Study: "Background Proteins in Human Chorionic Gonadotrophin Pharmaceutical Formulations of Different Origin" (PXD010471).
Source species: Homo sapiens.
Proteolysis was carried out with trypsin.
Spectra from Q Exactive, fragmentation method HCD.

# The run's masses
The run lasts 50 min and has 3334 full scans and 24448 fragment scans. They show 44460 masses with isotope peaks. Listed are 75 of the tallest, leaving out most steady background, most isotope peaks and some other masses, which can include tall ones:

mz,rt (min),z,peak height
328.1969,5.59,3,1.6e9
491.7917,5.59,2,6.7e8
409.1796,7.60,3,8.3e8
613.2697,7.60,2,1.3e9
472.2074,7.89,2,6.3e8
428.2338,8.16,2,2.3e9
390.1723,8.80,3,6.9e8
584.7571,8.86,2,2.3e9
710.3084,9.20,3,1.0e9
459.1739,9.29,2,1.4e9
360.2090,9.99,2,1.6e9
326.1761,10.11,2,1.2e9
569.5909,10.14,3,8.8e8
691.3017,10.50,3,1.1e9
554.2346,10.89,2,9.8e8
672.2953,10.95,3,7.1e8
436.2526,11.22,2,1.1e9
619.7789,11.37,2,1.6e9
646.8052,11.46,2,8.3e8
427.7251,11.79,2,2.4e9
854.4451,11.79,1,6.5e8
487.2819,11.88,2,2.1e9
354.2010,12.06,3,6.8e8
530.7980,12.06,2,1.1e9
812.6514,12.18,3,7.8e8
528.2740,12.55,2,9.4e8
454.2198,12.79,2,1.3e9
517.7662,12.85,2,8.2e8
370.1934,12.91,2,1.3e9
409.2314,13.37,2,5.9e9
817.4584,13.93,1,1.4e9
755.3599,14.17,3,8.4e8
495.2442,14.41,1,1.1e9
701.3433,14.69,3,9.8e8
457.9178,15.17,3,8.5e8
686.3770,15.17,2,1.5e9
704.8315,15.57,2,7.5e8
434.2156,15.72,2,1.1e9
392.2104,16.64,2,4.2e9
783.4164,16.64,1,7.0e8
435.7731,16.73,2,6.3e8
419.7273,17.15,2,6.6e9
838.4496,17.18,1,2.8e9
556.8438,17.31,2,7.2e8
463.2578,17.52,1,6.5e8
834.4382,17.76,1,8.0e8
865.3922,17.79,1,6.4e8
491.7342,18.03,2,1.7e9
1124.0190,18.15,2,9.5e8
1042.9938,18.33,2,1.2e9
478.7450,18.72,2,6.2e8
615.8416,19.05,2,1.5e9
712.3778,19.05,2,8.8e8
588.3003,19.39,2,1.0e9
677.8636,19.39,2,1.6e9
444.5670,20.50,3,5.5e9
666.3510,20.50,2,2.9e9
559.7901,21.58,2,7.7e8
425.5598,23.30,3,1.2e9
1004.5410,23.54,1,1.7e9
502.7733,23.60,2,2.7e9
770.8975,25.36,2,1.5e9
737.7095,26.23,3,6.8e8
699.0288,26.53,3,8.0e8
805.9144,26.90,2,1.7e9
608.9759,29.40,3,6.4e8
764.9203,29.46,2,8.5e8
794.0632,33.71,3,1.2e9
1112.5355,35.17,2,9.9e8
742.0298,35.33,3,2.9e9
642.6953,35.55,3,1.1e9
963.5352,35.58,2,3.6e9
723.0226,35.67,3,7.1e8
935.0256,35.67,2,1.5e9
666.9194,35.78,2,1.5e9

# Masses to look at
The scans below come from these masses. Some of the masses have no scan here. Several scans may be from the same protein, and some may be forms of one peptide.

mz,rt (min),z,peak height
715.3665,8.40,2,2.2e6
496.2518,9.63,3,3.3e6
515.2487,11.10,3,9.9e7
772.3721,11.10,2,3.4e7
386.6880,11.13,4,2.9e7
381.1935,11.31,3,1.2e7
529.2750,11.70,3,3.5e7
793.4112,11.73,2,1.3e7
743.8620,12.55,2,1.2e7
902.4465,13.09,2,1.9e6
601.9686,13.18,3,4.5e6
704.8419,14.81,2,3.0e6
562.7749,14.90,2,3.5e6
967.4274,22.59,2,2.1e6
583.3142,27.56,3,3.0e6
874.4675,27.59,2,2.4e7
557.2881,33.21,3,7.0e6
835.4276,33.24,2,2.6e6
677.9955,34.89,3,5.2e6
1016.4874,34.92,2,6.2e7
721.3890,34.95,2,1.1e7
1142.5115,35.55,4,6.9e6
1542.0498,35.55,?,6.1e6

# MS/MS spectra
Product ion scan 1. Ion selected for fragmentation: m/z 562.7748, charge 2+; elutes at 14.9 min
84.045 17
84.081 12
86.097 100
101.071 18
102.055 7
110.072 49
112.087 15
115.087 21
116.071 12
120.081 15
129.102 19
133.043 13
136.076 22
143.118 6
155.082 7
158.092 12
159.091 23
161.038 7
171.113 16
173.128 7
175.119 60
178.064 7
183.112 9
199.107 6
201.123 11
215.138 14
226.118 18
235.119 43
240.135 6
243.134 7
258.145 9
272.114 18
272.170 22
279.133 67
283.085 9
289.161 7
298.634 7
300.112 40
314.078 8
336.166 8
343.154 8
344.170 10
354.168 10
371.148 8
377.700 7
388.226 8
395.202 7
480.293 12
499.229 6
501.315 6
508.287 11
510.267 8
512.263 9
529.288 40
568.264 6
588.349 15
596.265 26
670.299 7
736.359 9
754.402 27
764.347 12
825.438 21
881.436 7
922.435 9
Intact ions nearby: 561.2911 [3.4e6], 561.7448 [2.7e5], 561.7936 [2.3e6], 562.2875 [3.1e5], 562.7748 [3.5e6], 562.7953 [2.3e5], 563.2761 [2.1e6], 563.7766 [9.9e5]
Best match: C(+39.99)RAPQPAWR - likely
Labelled peaks: 175.119 is y_1; 529.288 is y_4; 754.402 is y_6; 377.700 is y_6(2+); 825.438 is y_7; 300.112 is b_2; 371.148 is b_3; 596.265 is b_5; 298.634 is b_5(2+); 764.347 is b_7; 158.092 is y_1-17; 344.170 is y_2-17; 512.263 is y_4-17; 283.085 is b_2-17; 272.114 is a_2; 343.154 is a_3; 568.264 is a_5; 736.359 is a_7; 84.045 is immonium Q-17; 101.071 is immonium Q; 112.087 is immonium R-17; 159.091 is immonium W

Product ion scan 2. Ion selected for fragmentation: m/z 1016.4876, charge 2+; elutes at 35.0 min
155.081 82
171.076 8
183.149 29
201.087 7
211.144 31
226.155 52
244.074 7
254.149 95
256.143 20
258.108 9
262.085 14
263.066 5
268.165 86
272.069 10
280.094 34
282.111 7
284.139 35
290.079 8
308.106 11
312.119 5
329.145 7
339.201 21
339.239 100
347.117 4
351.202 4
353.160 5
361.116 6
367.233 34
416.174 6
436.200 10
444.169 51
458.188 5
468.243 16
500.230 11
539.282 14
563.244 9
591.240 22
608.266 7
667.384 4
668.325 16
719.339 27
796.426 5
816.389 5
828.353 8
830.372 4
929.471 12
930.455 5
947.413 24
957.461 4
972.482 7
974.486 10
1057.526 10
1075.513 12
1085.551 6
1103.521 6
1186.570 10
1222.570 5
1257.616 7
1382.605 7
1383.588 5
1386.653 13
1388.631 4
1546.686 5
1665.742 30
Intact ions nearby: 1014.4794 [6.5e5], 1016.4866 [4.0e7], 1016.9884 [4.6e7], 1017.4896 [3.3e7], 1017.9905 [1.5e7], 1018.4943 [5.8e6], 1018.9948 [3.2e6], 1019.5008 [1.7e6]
Best match: IPGVPWC(+57.02)FKPLQEAEC(+57.02)T - near certain
Labelled peaks: 280.094 is y_2; 947.413 is y_8; 1075.513 is y_9; 1222.570 is y_10; 1382.605 is y_11; 1665.742 is y_13; 211.144 is b_2; 268.165 is b_3; 367.233 is b_4; 957.461 is b_8; 1085.551 is b_9; 262.085 is y_2-18; 183.149 is a_2; 339.239 is a_4; 929.471 is a_8; 254.149 is int(PGV); 329.145 is int(QEA); 339.201 is int(PLQ); 351.202 is int(PGVP); 361.116 is int(AEC(+57.02)); 436.200 is int(C(+57.02)FK); 444.169 is int(PWC(+57.02)); 458.188 is int(QEAE); 468.243 is int(PLQE); 539.282 is int(PLQEA); 591.240 is int(PWC(+57.02)F); 668.325 is int(PLQEAE); 816.389 is int(PWC(+57.02)FKP)

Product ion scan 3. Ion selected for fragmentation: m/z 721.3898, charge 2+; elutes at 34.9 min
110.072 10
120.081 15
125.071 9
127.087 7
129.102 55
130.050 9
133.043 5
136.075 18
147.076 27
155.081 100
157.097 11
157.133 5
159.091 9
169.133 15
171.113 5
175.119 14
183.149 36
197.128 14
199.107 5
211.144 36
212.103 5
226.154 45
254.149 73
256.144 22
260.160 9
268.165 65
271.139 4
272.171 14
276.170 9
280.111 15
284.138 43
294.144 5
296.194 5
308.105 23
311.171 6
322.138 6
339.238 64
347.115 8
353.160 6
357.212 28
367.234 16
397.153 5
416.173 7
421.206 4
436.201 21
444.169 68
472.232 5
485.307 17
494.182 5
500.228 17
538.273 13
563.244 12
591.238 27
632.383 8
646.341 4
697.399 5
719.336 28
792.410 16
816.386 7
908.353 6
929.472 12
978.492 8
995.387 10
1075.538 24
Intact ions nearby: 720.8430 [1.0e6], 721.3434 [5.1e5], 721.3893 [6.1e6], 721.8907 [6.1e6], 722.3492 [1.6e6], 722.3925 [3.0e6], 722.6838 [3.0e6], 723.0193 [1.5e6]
Compared with scan 2, this peptide measures about 590.20 Da lighter. The two peak together, so the shorter may have broken off the longer in the ion source. The peaks in common include that scan's b_2, b_3 and b_4. Moved by the same mass: scan 2's y_8 to 357.212 (y_3 here), y_9 to 485.307 (y_4 here), y_11 to 792.410 (y_6 here), y_13 to 1075.538 (y_8 here).
Best match: IPGVPWC(+57.02)FKPLQ - near certain
Labelled peaks: 147.076 is y_1; 260.160 is y_2; 357.212 is y_3; 485.307 is y_4; 792.410 is y_6; 978.492 is y_7; 1075.538 is y_8; 538.273 is y_8(2+); 211.144 is b_2; 268.165 is b_3; 367.234 is b_4; 130.050 is y_1-17; 183.149 is a_2; 339.238 is a_4; 254.149 is int(PGV); 436.201 is int(C(+57.02)FK); 444.169 is int(PWC(+57.02)); 494.182 is int(WC(+57.02)F); 591.238 is int(PWC(+57.02)F); 719.336 is int(PWC(+57.02)FK); 816.386 is int(PWC(+57.02)FKP); 120.081 is immonium F; 133.043 is immonium C(cam); 159.091 is immonium W

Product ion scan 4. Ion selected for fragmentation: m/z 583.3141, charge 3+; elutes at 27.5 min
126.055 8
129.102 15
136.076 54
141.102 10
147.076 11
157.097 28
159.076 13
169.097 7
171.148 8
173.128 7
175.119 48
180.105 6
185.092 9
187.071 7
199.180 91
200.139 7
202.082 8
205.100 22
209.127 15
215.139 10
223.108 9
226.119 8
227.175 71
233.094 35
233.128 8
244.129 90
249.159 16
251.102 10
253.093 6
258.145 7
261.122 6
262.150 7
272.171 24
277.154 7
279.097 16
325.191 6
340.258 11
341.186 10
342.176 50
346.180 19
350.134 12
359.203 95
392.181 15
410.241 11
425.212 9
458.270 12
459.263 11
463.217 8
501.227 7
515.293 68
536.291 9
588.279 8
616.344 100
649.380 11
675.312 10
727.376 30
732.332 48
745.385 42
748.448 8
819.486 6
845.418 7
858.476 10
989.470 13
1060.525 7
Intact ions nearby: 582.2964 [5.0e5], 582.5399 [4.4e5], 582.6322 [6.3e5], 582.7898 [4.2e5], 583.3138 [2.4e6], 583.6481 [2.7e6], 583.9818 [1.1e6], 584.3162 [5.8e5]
Best match: LLIYDASNLETGVPSR - near certain
Labelled peaks: 175.119 is y_1; 262.150 is y_2; 359.203 is y_3; 180.105 is y_3(2+); 458.270 is y_4; 515.293 is y_5; 616.344 is y_6; 745.385 is y_7; 227.175 is b_2; 340.258 is b_3; 342.176 is y_3-17; 727.376 is y_7-18; 199.180 is a_2; 129.102 is int(GV-28); 157.097 is int(GV); 159.076 is int(AS); 185.092 is int(PS); 187.071 is int(DA); 202.082 is int(SN); 249.159 is int(IY-28); 251.102 is int(YD-28); 258.145 is int(TGV); 277.154 is int(IY); 279.097 is int(YD); 350.134 is int(YDA); 392.181 is int(IYD); 463.217 is int(IYDA); 136.076 is immonium Y

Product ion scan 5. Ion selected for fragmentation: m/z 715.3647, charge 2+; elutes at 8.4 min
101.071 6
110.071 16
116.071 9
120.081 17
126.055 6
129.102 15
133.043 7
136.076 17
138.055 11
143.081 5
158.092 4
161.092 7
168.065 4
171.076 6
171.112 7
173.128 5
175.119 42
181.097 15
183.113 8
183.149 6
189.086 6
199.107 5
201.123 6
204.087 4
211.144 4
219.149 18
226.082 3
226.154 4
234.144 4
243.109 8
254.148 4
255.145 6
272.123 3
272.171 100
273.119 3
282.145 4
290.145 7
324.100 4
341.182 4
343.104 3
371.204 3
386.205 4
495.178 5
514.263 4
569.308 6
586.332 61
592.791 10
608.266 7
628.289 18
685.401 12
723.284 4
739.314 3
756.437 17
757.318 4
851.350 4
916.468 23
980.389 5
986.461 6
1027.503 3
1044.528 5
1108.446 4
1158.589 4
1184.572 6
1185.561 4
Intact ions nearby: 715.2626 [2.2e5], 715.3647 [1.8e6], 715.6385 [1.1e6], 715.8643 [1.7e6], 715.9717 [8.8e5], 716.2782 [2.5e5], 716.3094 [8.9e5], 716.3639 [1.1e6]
Best match: LSANQC(+57.02)AVPAKDR - near certain
Labelled peaks: 175.119 is y_1; 290.145 is y_2; 586.332 is y_5; 685.401 is y_6; 756.437 is y_7; 916.468 is y_8; 1044.528 is y_9; 201.123 is b_2; 386.205 is b_4; 514.263 is b_5; 158.092 is y_1-17; 273.119 is y_2-17; 569.308 is y_5-17; 1027.503 is y_9-17; 183.113 is b_2-18; 254.148 is b_3-18; 173.128 is a_2; 101.071 is immonium Q; 133.043 is immonium C(cam)

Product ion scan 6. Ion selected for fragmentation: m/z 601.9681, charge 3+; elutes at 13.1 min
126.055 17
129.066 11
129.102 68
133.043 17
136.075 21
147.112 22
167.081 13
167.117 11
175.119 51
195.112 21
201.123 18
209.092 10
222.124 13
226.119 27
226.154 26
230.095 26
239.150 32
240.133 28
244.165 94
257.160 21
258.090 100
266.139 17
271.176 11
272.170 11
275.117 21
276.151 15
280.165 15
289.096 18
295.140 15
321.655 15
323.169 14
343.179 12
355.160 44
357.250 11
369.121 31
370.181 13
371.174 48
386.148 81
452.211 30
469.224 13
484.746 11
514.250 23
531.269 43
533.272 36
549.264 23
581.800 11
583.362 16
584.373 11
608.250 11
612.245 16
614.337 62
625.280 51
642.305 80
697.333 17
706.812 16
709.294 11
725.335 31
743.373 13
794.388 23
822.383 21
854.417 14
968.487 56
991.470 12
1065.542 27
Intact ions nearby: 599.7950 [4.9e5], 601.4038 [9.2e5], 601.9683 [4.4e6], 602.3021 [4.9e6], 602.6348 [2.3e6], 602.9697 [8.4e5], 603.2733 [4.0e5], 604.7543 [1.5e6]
Best match: KQPC(+57.02)QPPPQEPC(+57.02)IPK - near certain
Labelled peaks: 147.112 is y_1; 244.165 is y_2; 357.250 is y_3; 614.337 is y_5; 743.373 is y_6; 968.487 is y_8; 484.746 is y_8(2+); 1065.542 is y_9; 533.272 is y_9(2+); 581.800 is y_10(2+); 257.160 is b_2; 514.250 is b_4; 642.305 is b_5; 321.655 is b_5(2+); 370.181 is b_6(2+); 531.269 is b_9(2+); 129.102 is y_1-18; 226.154 is y_2-18; 854.417 is y_7-17; 239.150 is b_2-18; 240.133 is b_2-17; 625.280 is b_5-17; 323.169 is int(QPP); 355.160 is int(PQE); 371.174 is int(PC(+57.02)I); 386.148 is int(QPC(+57.02)); 452.211 is int(PPQE); 549.264 is int(PPPQE); 612.245 is int(PQEPC(+57.02)); 709.294 is int(PPQEPC(+57.02)); 133.043 is immonium C(cam)

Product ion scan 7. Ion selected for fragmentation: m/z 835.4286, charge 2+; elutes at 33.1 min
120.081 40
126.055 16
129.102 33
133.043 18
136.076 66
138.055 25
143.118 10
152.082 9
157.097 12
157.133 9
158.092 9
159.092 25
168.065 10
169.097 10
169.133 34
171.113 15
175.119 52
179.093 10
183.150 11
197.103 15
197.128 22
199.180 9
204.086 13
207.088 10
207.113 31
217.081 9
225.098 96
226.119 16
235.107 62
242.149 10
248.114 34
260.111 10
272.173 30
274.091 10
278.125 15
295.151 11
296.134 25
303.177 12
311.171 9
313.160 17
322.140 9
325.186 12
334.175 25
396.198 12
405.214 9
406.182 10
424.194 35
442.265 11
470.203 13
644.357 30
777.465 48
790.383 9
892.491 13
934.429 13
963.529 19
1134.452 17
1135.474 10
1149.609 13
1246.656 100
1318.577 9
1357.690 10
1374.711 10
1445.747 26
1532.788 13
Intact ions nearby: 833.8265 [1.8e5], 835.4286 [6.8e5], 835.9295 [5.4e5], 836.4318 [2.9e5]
Best match: HSAQPWADFTLLGAR - near certain
Labelled peaks: 175.119 is y_1; 303.177 is y_3; 777.465 is y_7; 892.491 is y_8; 963.529 is y_9; 1149.609 is y_10; 1246.656 is y_11; 1374.711 is y_12; 1445.747 is y_13; 1532.788 is y_14; 225.098 is b_2; 296.134 is b_3; 424.194 is b_4; 158.092 is y_1-17; 1357.690 is y_12-17; 207.088 is b_2-18; 278.125 is b_3-18; 406.182 is b_4-18; 197.103 is a_2; 396.198 is a_4; 143.118 is int(LG-28); 171.113 is int(LG); 226.119 is int(QP); 242.149 is int(LGA); 470.203 is int(PWAD); 120.081 is immonium F; 159.092 is immonium W

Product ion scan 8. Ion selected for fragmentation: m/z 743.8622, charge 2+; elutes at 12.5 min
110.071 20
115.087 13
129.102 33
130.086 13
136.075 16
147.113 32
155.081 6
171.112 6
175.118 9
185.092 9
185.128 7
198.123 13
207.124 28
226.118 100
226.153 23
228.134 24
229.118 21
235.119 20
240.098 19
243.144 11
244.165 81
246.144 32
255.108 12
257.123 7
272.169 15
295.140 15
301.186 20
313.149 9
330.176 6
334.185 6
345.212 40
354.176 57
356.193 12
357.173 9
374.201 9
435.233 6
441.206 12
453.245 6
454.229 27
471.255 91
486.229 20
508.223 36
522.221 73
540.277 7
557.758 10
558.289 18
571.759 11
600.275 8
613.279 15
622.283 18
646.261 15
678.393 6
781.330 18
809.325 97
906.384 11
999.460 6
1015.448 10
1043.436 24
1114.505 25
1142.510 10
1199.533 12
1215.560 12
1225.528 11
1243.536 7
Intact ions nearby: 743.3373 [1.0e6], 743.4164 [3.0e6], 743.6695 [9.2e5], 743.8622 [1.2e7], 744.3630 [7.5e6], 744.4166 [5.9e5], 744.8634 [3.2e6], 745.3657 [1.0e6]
Best match: DRVDCGYPHVTPK - near certain
Labelled peaks: 147.113 is y_1; 244.165 is y_2; 345.212 is y_3; 678.393 is y_6; 486.229 is b_4; 646.261 is b_6; 809.325 is b_7; 906.384 is b_8; 1043.436 is b_9; 522.221 is b_9(2+); 1142.510 is b_10; 571.759 is b_10(2+); 622.283 is b_11(2+); 129.102 is y_1-18; 130.086 is y_1-17; 226.153 is y_2-18; 255.108 is b_2-17; 354.176 is b_3-17; 1225.528 is b_11-18; 613.279 is b_11-18(2+); 781.330 is a_7; 1114.505 is a_10; 207.124 is int(PH-28); 235.119 is int(PH); 334.185 is int(PHV); 435.233 is int(PHVT); 110.071 is immonium H; 136.075 is immonium Y

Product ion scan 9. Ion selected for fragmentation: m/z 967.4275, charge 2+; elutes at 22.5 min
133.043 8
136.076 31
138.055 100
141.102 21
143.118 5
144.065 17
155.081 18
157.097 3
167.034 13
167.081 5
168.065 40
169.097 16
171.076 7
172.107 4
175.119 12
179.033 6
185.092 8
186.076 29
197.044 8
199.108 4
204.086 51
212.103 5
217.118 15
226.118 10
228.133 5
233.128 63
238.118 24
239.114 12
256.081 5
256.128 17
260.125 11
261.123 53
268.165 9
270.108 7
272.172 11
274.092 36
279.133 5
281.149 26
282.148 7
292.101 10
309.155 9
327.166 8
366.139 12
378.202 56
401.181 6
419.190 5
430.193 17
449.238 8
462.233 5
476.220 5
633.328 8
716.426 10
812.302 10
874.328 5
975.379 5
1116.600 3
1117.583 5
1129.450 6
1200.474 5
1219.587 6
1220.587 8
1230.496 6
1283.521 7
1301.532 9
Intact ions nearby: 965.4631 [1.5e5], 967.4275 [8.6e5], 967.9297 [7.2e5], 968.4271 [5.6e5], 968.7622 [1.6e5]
Best match: APGTYSC(+57.02)YYHTPSAPYV - near certain
Labelled peaks: 281.149 is y_2; 378.202 is y_3; 449.238 is y_4; 633.328 is y_6; 169.097 is b_2; 226.118 is b_3; 327.166 is b_4; 1200.474 is b_10; 1301.532 is b_11; 309.155 is b_4-18; 1283.521 is b_11-18; 141.102 is a_2; 238.118 is int(PGT-18); 256.128 is int(PGT); 419.190 is int(PGTY); 133.043 is immonium C(cam); 136.076 is immonium Y

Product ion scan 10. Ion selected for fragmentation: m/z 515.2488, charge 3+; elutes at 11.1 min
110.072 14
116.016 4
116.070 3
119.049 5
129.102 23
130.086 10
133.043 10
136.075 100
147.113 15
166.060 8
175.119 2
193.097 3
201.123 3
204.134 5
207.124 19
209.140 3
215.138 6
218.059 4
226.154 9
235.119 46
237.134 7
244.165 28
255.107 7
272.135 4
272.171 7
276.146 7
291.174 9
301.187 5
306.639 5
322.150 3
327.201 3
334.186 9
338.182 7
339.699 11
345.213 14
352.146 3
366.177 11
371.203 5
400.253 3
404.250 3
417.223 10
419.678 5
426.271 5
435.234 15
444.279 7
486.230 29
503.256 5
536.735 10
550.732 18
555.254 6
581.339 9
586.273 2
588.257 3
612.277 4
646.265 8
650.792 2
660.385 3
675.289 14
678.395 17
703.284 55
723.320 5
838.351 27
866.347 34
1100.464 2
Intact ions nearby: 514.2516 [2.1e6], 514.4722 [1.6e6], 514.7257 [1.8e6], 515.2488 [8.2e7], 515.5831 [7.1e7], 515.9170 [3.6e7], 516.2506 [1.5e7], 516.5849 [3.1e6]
Relative to scan 8, the neutral mass is about 57.01 Da heavier. Shared peaks include scan 8's b_4, y_1, y_2, y_3 and y_6. Moved by the same mass, divided by the ion's charge: that scan's b_6 to 703.284, b_7 to 866.347, b_9 to 1100.464, b_9(2+) to 550.732, b_11(2+) to 650.792.
Best match: DRVDC(+57.02)GYPHVTPK - near certain
Labelled peaks: 147.113 is y_1; 244.165 is y_2; 345.213 is y_3; 444.279 is y_4; 581.339 is y_5; 291.174 is y_5(2+); 678.395 is y_6; 339.699 is y_6(2+); 272.135 is b_2; 371.203 is b_3; 486.230 is b_4; 646.265 is b_5; 703.284 is b_6; 352.146 is b_6(2+); 866.347 is b_7; 1100.464 is b_9; 550.732 is b_9(2+); 650.792 is b_11(2+); 129.102 is y_1-18; 130.086 is y_1-17; 226.154 is y_2-18; 327.201 is y_3-18; 426.271 is y_4-18; 660.385 is y_6-18; 255.107 is b_2-17; 675.289 is a_6; 838.351 is a_7; 201.123 is int(VT); 207.124 is int(PH-28); 209.140 is int(HV-28); 218.059 is int(C(+57.02)G); 235.119 is int(PH); 237.134 is int(HV); 334.186 is int(PHV); 338.182 is int(HVT); 435.234 is int(PHVT); 110.072 is immonium H; 133.043 is immonium C(cam); 136.075 is immonium Y

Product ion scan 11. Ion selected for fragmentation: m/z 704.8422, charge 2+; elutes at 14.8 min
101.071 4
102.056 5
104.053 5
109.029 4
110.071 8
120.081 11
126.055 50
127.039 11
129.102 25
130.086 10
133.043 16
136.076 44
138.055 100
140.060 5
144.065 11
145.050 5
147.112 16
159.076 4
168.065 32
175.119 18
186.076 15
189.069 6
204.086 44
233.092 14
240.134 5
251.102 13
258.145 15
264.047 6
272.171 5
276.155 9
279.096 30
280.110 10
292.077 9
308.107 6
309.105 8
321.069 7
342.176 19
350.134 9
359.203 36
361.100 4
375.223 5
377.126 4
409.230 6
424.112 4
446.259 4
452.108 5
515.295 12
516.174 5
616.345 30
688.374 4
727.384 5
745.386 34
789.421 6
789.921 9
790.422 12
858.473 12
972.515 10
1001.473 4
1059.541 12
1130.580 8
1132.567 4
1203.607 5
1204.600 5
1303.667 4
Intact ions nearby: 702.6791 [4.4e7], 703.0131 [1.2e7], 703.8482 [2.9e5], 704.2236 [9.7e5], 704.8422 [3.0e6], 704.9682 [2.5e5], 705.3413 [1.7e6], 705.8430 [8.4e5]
Against scan 4, the neutral mass is about 339.25 Da lighter. Shared peaks include that scan's y_1, y_3, y_5, y_6 and y_7.
Best match: YDASNLETGVPSR - near certain
Labelled peaks: 175.119 is y_1; 359.203 is y_3; 515.295 is y_5; 616.345 is y_6; 745.386 is y_7; 858.473 is y_8; 972.515 is y_9; 1059.541 is y_10; 1130.580 is y_11; 279.096 is b_2; 350.134 is b_3; 342.176 is y_3-17; 727.384 is y_7-18; 251.102 is a_2; 240.134 is int(TGV-18); 258.145 is int(TGV); 102.056 is immonium E; 136.076 is immonium Y

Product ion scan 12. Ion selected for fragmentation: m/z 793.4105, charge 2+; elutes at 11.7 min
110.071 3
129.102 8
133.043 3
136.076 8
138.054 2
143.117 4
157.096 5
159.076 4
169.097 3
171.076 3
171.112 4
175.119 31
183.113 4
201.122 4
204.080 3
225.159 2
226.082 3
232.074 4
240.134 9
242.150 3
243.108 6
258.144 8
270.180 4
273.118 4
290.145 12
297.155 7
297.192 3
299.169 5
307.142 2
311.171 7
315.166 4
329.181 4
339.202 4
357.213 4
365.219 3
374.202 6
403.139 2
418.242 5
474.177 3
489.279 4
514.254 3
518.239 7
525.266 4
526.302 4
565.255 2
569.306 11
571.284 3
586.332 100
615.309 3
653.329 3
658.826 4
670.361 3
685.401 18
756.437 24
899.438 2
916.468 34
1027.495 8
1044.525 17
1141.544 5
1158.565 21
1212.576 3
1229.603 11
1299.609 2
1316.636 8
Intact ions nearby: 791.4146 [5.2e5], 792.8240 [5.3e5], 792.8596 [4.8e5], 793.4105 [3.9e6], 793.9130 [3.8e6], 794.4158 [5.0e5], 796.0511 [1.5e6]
Against scan 5, this peptide measures about 156.09 Da heavier. Shared peaks include that scan's y_1, y_2, y_5, y_6, y_7, y_8 and y_9. Moved by the same mass: that scan's b_2 to 357.213 (b_4 here), b_5 to 670.361 (b_7 here).
Best match: VGLSANQC(+57.02)AVPAKDR - near certain
Labelled peaks: 175.119 is y_1; 290.145 is y_2; 418.242 is y_3; 489.279 is y_4; 586.332 is y_5; 685.401 is y_6; 756.437 is y_7; 916.468 is y_8; 1044.525 is y_9; 1158.565 is y_10; 1229.603 is y_11; 615.309 is y_11(2+); 1316.636 is y_12; 658.826 is y_12(2+); 157.096 is b_2; 270.180 is b_3; 357.213 is b_4; 670.361 is b_7; 273.118 is y_2-17; 569.306 is y_5-17; 899.438 is y_8-17; 1027.495 is y_9-17; 514.254 is y_9-17(2+); 1141.544 is y_10-17; 1212.576 is y_11-17; 1299.609 is y_12-17; 339.202 is b_4-18; 525.266 is b_6-17; 653.329 is b_7-17; 129.102 is a_2; 143.117 is int(GL-28); 159.076 is int(SA); 169.097 is int(PA); 171.112 is int(GL); 183.113 is int(LS-18); 201.122 is int(LS); 204.080 is int(C(+57.02)A-28); 232.074 is int(C(+57.02)A); 240.134 is int(GLS-18); 243.108 is int(NQ); 258.144 is int(GLS); 297.192 is int(PAK); 315.166 is int(AKD); 329.181 is int(GLSA); 403.139 is int(NQC(+57.02)); 474.177 is int(ANQC(+57.02)); 133.043 is immonium C(cam)

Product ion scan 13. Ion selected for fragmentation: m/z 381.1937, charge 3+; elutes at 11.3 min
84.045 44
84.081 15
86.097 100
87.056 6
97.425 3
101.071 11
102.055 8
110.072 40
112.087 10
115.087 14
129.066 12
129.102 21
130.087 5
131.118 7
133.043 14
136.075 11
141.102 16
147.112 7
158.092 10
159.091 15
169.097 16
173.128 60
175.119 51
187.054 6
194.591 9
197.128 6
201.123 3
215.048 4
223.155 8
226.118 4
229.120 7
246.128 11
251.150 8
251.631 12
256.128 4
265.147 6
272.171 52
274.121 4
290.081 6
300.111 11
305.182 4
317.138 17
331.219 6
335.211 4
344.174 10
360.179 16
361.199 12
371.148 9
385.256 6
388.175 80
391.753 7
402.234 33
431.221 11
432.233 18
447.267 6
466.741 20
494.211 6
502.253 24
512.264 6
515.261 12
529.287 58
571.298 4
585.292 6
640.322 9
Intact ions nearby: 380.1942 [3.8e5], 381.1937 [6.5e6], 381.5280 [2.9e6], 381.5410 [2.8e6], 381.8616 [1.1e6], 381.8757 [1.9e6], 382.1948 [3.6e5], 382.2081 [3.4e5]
Best match: C(+57.02)RAPQPAWR - near certain
Labelled peaks: 175.119 is y_1; 361.199 is y_2; 432.233 is y_3; 529.287 is y_4; 265.147 is y_4(2+); 317.138 is b_2; 388.175 is b_3; 194.591 is b_3(2+); 158.092 is y_1-17; 344.174 is y_2-17; 512.264 is y_4-17; 640.322 is y_5-17; 300.111 is b_2-17; 371.148 is b_3-17; 133.043 is a_1; 360.179 is a_3; 84.045 is immonium Q-17; 101.071 is immonium Q; 112.087 is immonium R-17; 159.091 is immonium W

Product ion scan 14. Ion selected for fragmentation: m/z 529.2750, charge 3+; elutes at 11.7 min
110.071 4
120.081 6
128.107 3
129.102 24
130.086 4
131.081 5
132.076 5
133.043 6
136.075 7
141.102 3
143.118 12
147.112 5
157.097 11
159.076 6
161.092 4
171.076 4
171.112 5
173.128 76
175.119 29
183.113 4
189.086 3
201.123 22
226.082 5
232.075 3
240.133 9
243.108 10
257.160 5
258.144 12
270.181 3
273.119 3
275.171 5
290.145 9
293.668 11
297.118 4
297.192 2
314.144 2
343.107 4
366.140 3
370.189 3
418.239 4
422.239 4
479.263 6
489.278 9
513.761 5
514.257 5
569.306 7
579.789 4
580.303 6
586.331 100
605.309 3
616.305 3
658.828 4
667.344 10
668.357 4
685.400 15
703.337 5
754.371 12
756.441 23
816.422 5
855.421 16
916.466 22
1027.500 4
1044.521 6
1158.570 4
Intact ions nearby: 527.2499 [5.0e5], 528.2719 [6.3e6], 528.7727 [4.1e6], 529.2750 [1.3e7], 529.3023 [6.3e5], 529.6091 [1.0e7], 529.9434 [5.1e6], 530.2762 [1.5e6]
Same neutral mass as scan 12, at another charge and at about the same time. The peaks in common include scan 12's y_4, y_5, y_6, y_7, y_8, y_9, y_10 and y_12(2+).
Best match: VGLSANQC(+57.02)AVPAKDR - near certain
Labelled peaks: 175.119 is y_1; 290.145 is y_2; 418.239 is y_3; 489.278 is y_4; 586.331 is y_5; 293.668 is y_5(2+); 685.400 is y_6; 756.441 is y_7; 916.466 is y_8; 1044.521 is y_9; 1158.570 is y_10; 579.789 is y_10(2+); 658.828 is y_12(2+); 157.097 is b_2; 270.181 is b_3; 273.119 is y_2-17; 569.306 is y_5-17; 1027.500 is y_9-17; 513.761 is y_9-18(2+); 514.257 is y_9-17(2+); 129.102 is a_2; 131.081 is int(SA-28); 143.118 is int(GL-28); 159.076 is int(SA); 171.112 is int(GL); 173.128 is int(LS-28); 183.113 is int(LS-18); 201.123 is int(LS); 232.075 is int(C(+57.02)A); 240.133 is int(GLS-18); 243.108 is int(NQ); 258.144 is int(GLS); 297.192 is int(PAK); 314.144 is int(ANQ); 133.043 is immonium C(cam)

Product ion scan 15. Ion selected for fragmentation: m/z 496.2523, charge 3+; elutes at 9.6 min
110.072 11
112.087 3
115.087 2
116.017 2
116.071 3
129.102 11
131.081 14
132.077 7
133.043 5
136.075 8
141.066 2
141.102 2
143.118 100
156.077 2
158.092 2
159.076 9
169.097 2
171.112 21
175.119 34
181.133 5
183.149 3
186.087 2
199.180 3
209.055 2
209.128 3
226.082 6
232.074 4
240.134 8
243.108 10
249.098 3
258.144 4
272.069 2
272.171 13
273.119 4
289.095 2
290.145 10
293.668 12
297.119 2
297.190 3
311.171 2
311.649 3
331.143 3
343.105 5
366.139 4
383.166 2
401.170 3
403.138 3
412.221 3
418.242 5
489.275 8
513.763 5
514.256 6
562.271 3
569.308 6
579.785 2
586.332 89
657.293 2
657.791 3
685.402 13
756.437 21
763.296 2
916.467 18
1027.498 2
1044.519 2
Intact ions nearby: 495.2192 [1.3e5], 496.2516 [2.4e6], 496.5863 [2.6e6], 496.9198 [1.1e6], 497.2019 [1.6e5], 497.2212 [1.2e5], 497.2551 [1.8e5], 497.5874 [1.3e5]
Relative to scan 5, this peptide measures about 57.02 Da heavier. Recurring here: scan 5's y_1, y_2, y_5, y_6, y_7, y_8 and y_9. Moved by the same mass: that scan's b_2 to 258.144 (b_3 here).
Best match: GLSANQC(+57.02)AVPAKDR - near certain
Labelled peaks: 175.119 is y_1; 290.145 is y_2; 418.242 is y_3; 489.275 is y_4; 586.332 is y_5; 293.668 is y_5(2+); 685.402 is y_6; 756.437 is y_7; 916.467 is y_8; 1044.519 is y_9; 579.785 is y_10(2+); 171.112 is b_2; 258.144 is b_3; 158.092 is y_1-17; 273.119 is y_2-17; 569.308 is y_5-17; 1027.498 is y_9-17; 513.763 is y_9-18(2+); 514.256 is y_9-17(2+); 240.134 is b_3-18; 311.171 is b_4-18; 143.118 is a_2; 131.081 is int(SA-28); 141.066 is int(SA-18); 141.102 is int(PA-28); 159.076 is int(SA); 169.097 is int(PA); 186.087 is int(AN); 232.074 is int(C(+57.02)A); 243.108 is int(NQ); 289.095 is int(QC(+57.02)); 297.190 is int(PAK); 331.143 is int(C(+57.02)AV); 403.138 is int(NQC(+57.02)); 412.221 is int(PAKD); 112.087 is immonium R-17; 133.043 is immonium C(cam)

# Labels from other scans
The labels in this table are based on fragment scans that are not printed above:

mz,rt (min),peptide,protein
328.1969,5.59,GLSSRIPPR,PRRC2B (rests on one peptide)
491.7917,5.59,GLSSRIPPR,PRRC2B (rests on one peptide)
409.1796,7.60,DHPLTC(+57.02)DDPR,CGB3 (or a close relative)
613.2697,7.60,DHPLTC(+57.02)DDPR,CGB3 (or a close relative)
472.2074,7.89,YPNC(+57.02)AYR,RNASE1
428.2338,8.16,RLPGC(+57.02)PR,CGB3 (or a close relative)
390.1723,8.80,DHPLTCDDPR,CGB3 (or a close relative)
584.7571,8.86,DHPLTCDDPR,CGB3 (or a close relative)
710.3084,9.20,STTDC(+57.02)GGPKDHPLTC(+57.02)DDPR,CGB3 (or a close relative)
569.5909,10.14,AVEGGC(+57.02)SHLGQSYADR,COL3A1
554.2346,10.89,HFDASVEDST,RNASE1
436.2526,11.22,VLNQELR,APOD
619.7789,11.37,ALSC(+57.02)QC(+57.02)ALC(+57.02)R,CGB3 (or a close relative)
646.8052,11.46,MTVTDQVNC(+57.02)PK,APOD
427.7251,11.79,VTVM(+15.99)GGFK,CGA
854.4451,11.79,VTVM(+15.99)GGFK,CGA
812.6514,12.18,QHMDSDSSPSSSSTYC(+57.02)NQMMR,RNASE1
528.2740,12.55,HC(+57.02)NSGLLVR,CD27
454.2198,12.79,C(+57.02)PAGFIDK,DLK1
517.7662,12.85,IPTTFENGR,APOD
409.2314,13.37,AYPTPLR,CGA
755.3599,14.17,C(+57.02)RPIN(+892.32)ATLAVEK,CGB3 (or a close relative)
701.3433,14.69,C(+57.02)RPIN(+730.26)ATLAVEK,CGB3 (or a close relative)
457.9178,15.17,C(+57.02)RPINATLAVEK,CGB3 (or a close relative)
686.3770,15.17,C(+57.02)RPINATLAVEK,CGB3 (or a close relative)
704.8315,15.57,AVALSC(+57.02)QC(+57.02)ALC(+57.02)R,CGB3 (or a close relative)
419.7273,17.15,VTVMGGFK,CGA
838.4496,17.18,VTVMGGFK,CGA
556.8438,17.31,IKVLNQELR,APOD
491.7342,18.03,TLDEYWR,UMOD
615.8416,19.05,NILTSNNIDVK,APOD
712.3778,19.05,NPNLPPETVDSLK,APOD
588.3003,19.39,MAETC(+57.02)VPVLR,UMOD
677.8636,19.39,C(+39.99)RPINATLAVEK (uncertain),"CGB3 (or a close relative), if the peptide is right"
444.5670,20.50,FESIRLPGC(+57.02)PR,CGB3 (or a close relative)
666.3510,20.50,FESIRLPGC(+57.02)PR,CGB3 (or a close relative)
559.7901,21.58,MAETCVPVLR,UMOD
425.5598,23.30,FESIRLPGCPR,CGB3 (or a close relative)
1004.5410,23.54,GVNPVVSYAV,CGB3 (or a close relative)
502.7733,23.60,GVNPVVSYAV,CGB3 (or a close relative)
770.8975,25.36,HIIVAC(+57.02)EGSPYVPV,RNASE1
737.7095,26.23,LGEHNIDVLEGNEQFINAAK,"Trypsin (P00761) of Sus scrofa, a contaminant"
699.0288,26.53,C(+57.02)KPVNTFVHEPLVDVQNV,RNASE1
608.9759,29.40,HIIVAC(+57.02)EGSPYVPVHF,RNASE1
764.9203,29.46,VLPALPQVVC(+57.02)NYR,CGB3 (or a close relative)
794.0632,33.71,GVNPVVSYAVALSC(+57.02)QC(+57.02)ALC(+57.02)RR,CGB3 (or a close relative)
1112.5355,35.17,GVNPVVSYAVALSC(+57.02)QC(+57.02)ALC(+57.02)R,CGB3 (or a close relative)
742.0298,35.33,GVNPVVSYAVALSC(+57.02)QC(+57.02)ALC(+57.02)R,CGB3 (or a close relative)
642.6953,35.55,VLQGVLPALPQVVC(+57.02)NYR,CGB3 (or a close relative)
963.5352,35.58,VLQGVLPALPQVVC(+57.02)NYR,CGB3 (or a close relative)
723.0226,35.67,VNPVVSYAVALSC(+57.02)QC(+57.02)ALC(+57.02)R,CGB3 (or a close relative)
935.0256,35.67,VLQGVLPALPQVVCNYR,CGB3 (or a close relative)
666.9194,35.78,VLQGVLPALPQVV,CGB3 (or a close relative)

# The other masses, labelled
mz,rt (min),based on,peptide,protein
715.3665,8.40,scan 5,LSANQC(+57.02)AVPAKDR,TFF3
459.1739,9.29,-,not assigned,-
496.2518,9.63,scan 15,GLSANQC(+57.02)AVPAKDR,TFF3
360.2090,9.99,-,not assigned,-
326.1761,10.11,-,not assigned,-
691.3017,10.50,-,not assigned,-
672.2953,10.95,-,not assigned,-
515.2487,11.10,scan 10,DRVDC(+57.02)GYPHVTPK,TFF3
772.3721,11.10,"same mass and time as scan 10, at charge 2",DRVDC(+57.02)GYPHVTPK,TFF3
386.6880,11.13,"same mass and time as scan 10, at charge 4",DRVDC(+57.02)GYPHVTPK,TFF3
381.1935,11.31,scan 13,C(+57.02)RAPQPAWR,OSCAR
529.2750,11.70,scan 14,VGLSANQC(+57.02)AVPAKDR,TFF3
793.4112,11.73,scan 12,VGLSANQC(+57.02)AVPAKDR,TFF3
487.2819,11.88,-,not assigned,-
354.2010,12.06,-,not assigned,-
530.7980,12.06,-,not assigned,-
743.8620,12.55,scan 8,DRVDCGYPHVTPK,TFF3
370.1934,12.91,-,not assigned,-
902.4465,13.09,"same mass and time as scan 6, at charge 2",KQPC(+57.02)QPPPQEPC(+57.02)IPK,SPRR1A (or a close relative)
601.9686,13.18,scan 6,KQPC(+57.02)QPPPQEPC(+57.02)IPK,SPRR1A (or a close relative)
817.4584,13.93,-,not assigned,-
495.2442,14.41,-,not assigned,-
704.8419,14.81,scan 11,YDASNLETGVPSR,IGKV1-33
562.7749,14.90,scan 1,C(+39.99)RAPQPAWR (uncertain),"OSCAR, if the peptide is right"
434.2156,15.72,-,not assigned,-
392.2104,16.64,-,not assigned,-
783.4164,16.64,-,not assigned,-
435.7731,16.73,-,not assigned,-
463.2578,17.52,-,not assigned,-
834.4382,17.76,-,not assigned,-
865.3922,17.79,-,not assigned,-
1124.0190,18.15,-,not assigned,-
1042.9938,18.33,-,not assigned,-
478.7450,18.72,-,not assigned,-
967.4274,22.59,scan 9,APGTYSC(+57.02)YYHTPSAPYV,OSCAR
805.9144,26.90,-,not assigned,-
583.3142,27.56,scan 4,LLIYDASNLETGVPSR,IGKV1-33
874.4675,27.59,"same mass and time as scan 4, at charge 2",LLIYDASNLETGVPSR,IGKV1-33
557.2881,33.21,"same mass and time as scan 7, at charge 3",HSAQPWADFTLLGAR,OSCAR
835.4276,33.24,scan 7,HSAQPWADFTLLGAR,OSCAR
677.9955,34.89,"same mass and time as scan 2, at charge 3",IPGVPWC(+57.02)FKPLQEAEC(+57.02)T,TFF3
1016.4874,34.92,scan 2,IPGVPWC(+57.02)FKPLQEAEC(+57.02)T,TFF3
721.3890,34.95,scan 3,IPGVPWC(+57.02)FKPLQ,TFF3
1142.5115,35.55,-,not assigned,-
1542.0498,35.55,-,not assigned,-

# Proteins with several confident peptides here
- Scans 2, 3, 5, 8, 10, 12, 14 and 15: 6 peptides of Trefoil factor 3 (TFF3, Q07654). These scans cover residues 25-50 and 63-79 of its 80 residues.
- Scans 4 and 11: 2 peptides of Immunoglobulin kappa variable 1-33 (IGKV1-33, P01594). These scans cover residues 68-83 of its 117 residues.
- Scans 7, 9 and 13: 3 peptides of Osteoclast-associated immunoglobulin-like receptor (OSCAR, Q8IYS5). These scans cover residues 53-61 and 174-205 of its 282 residues. Scan 1 may belong here too.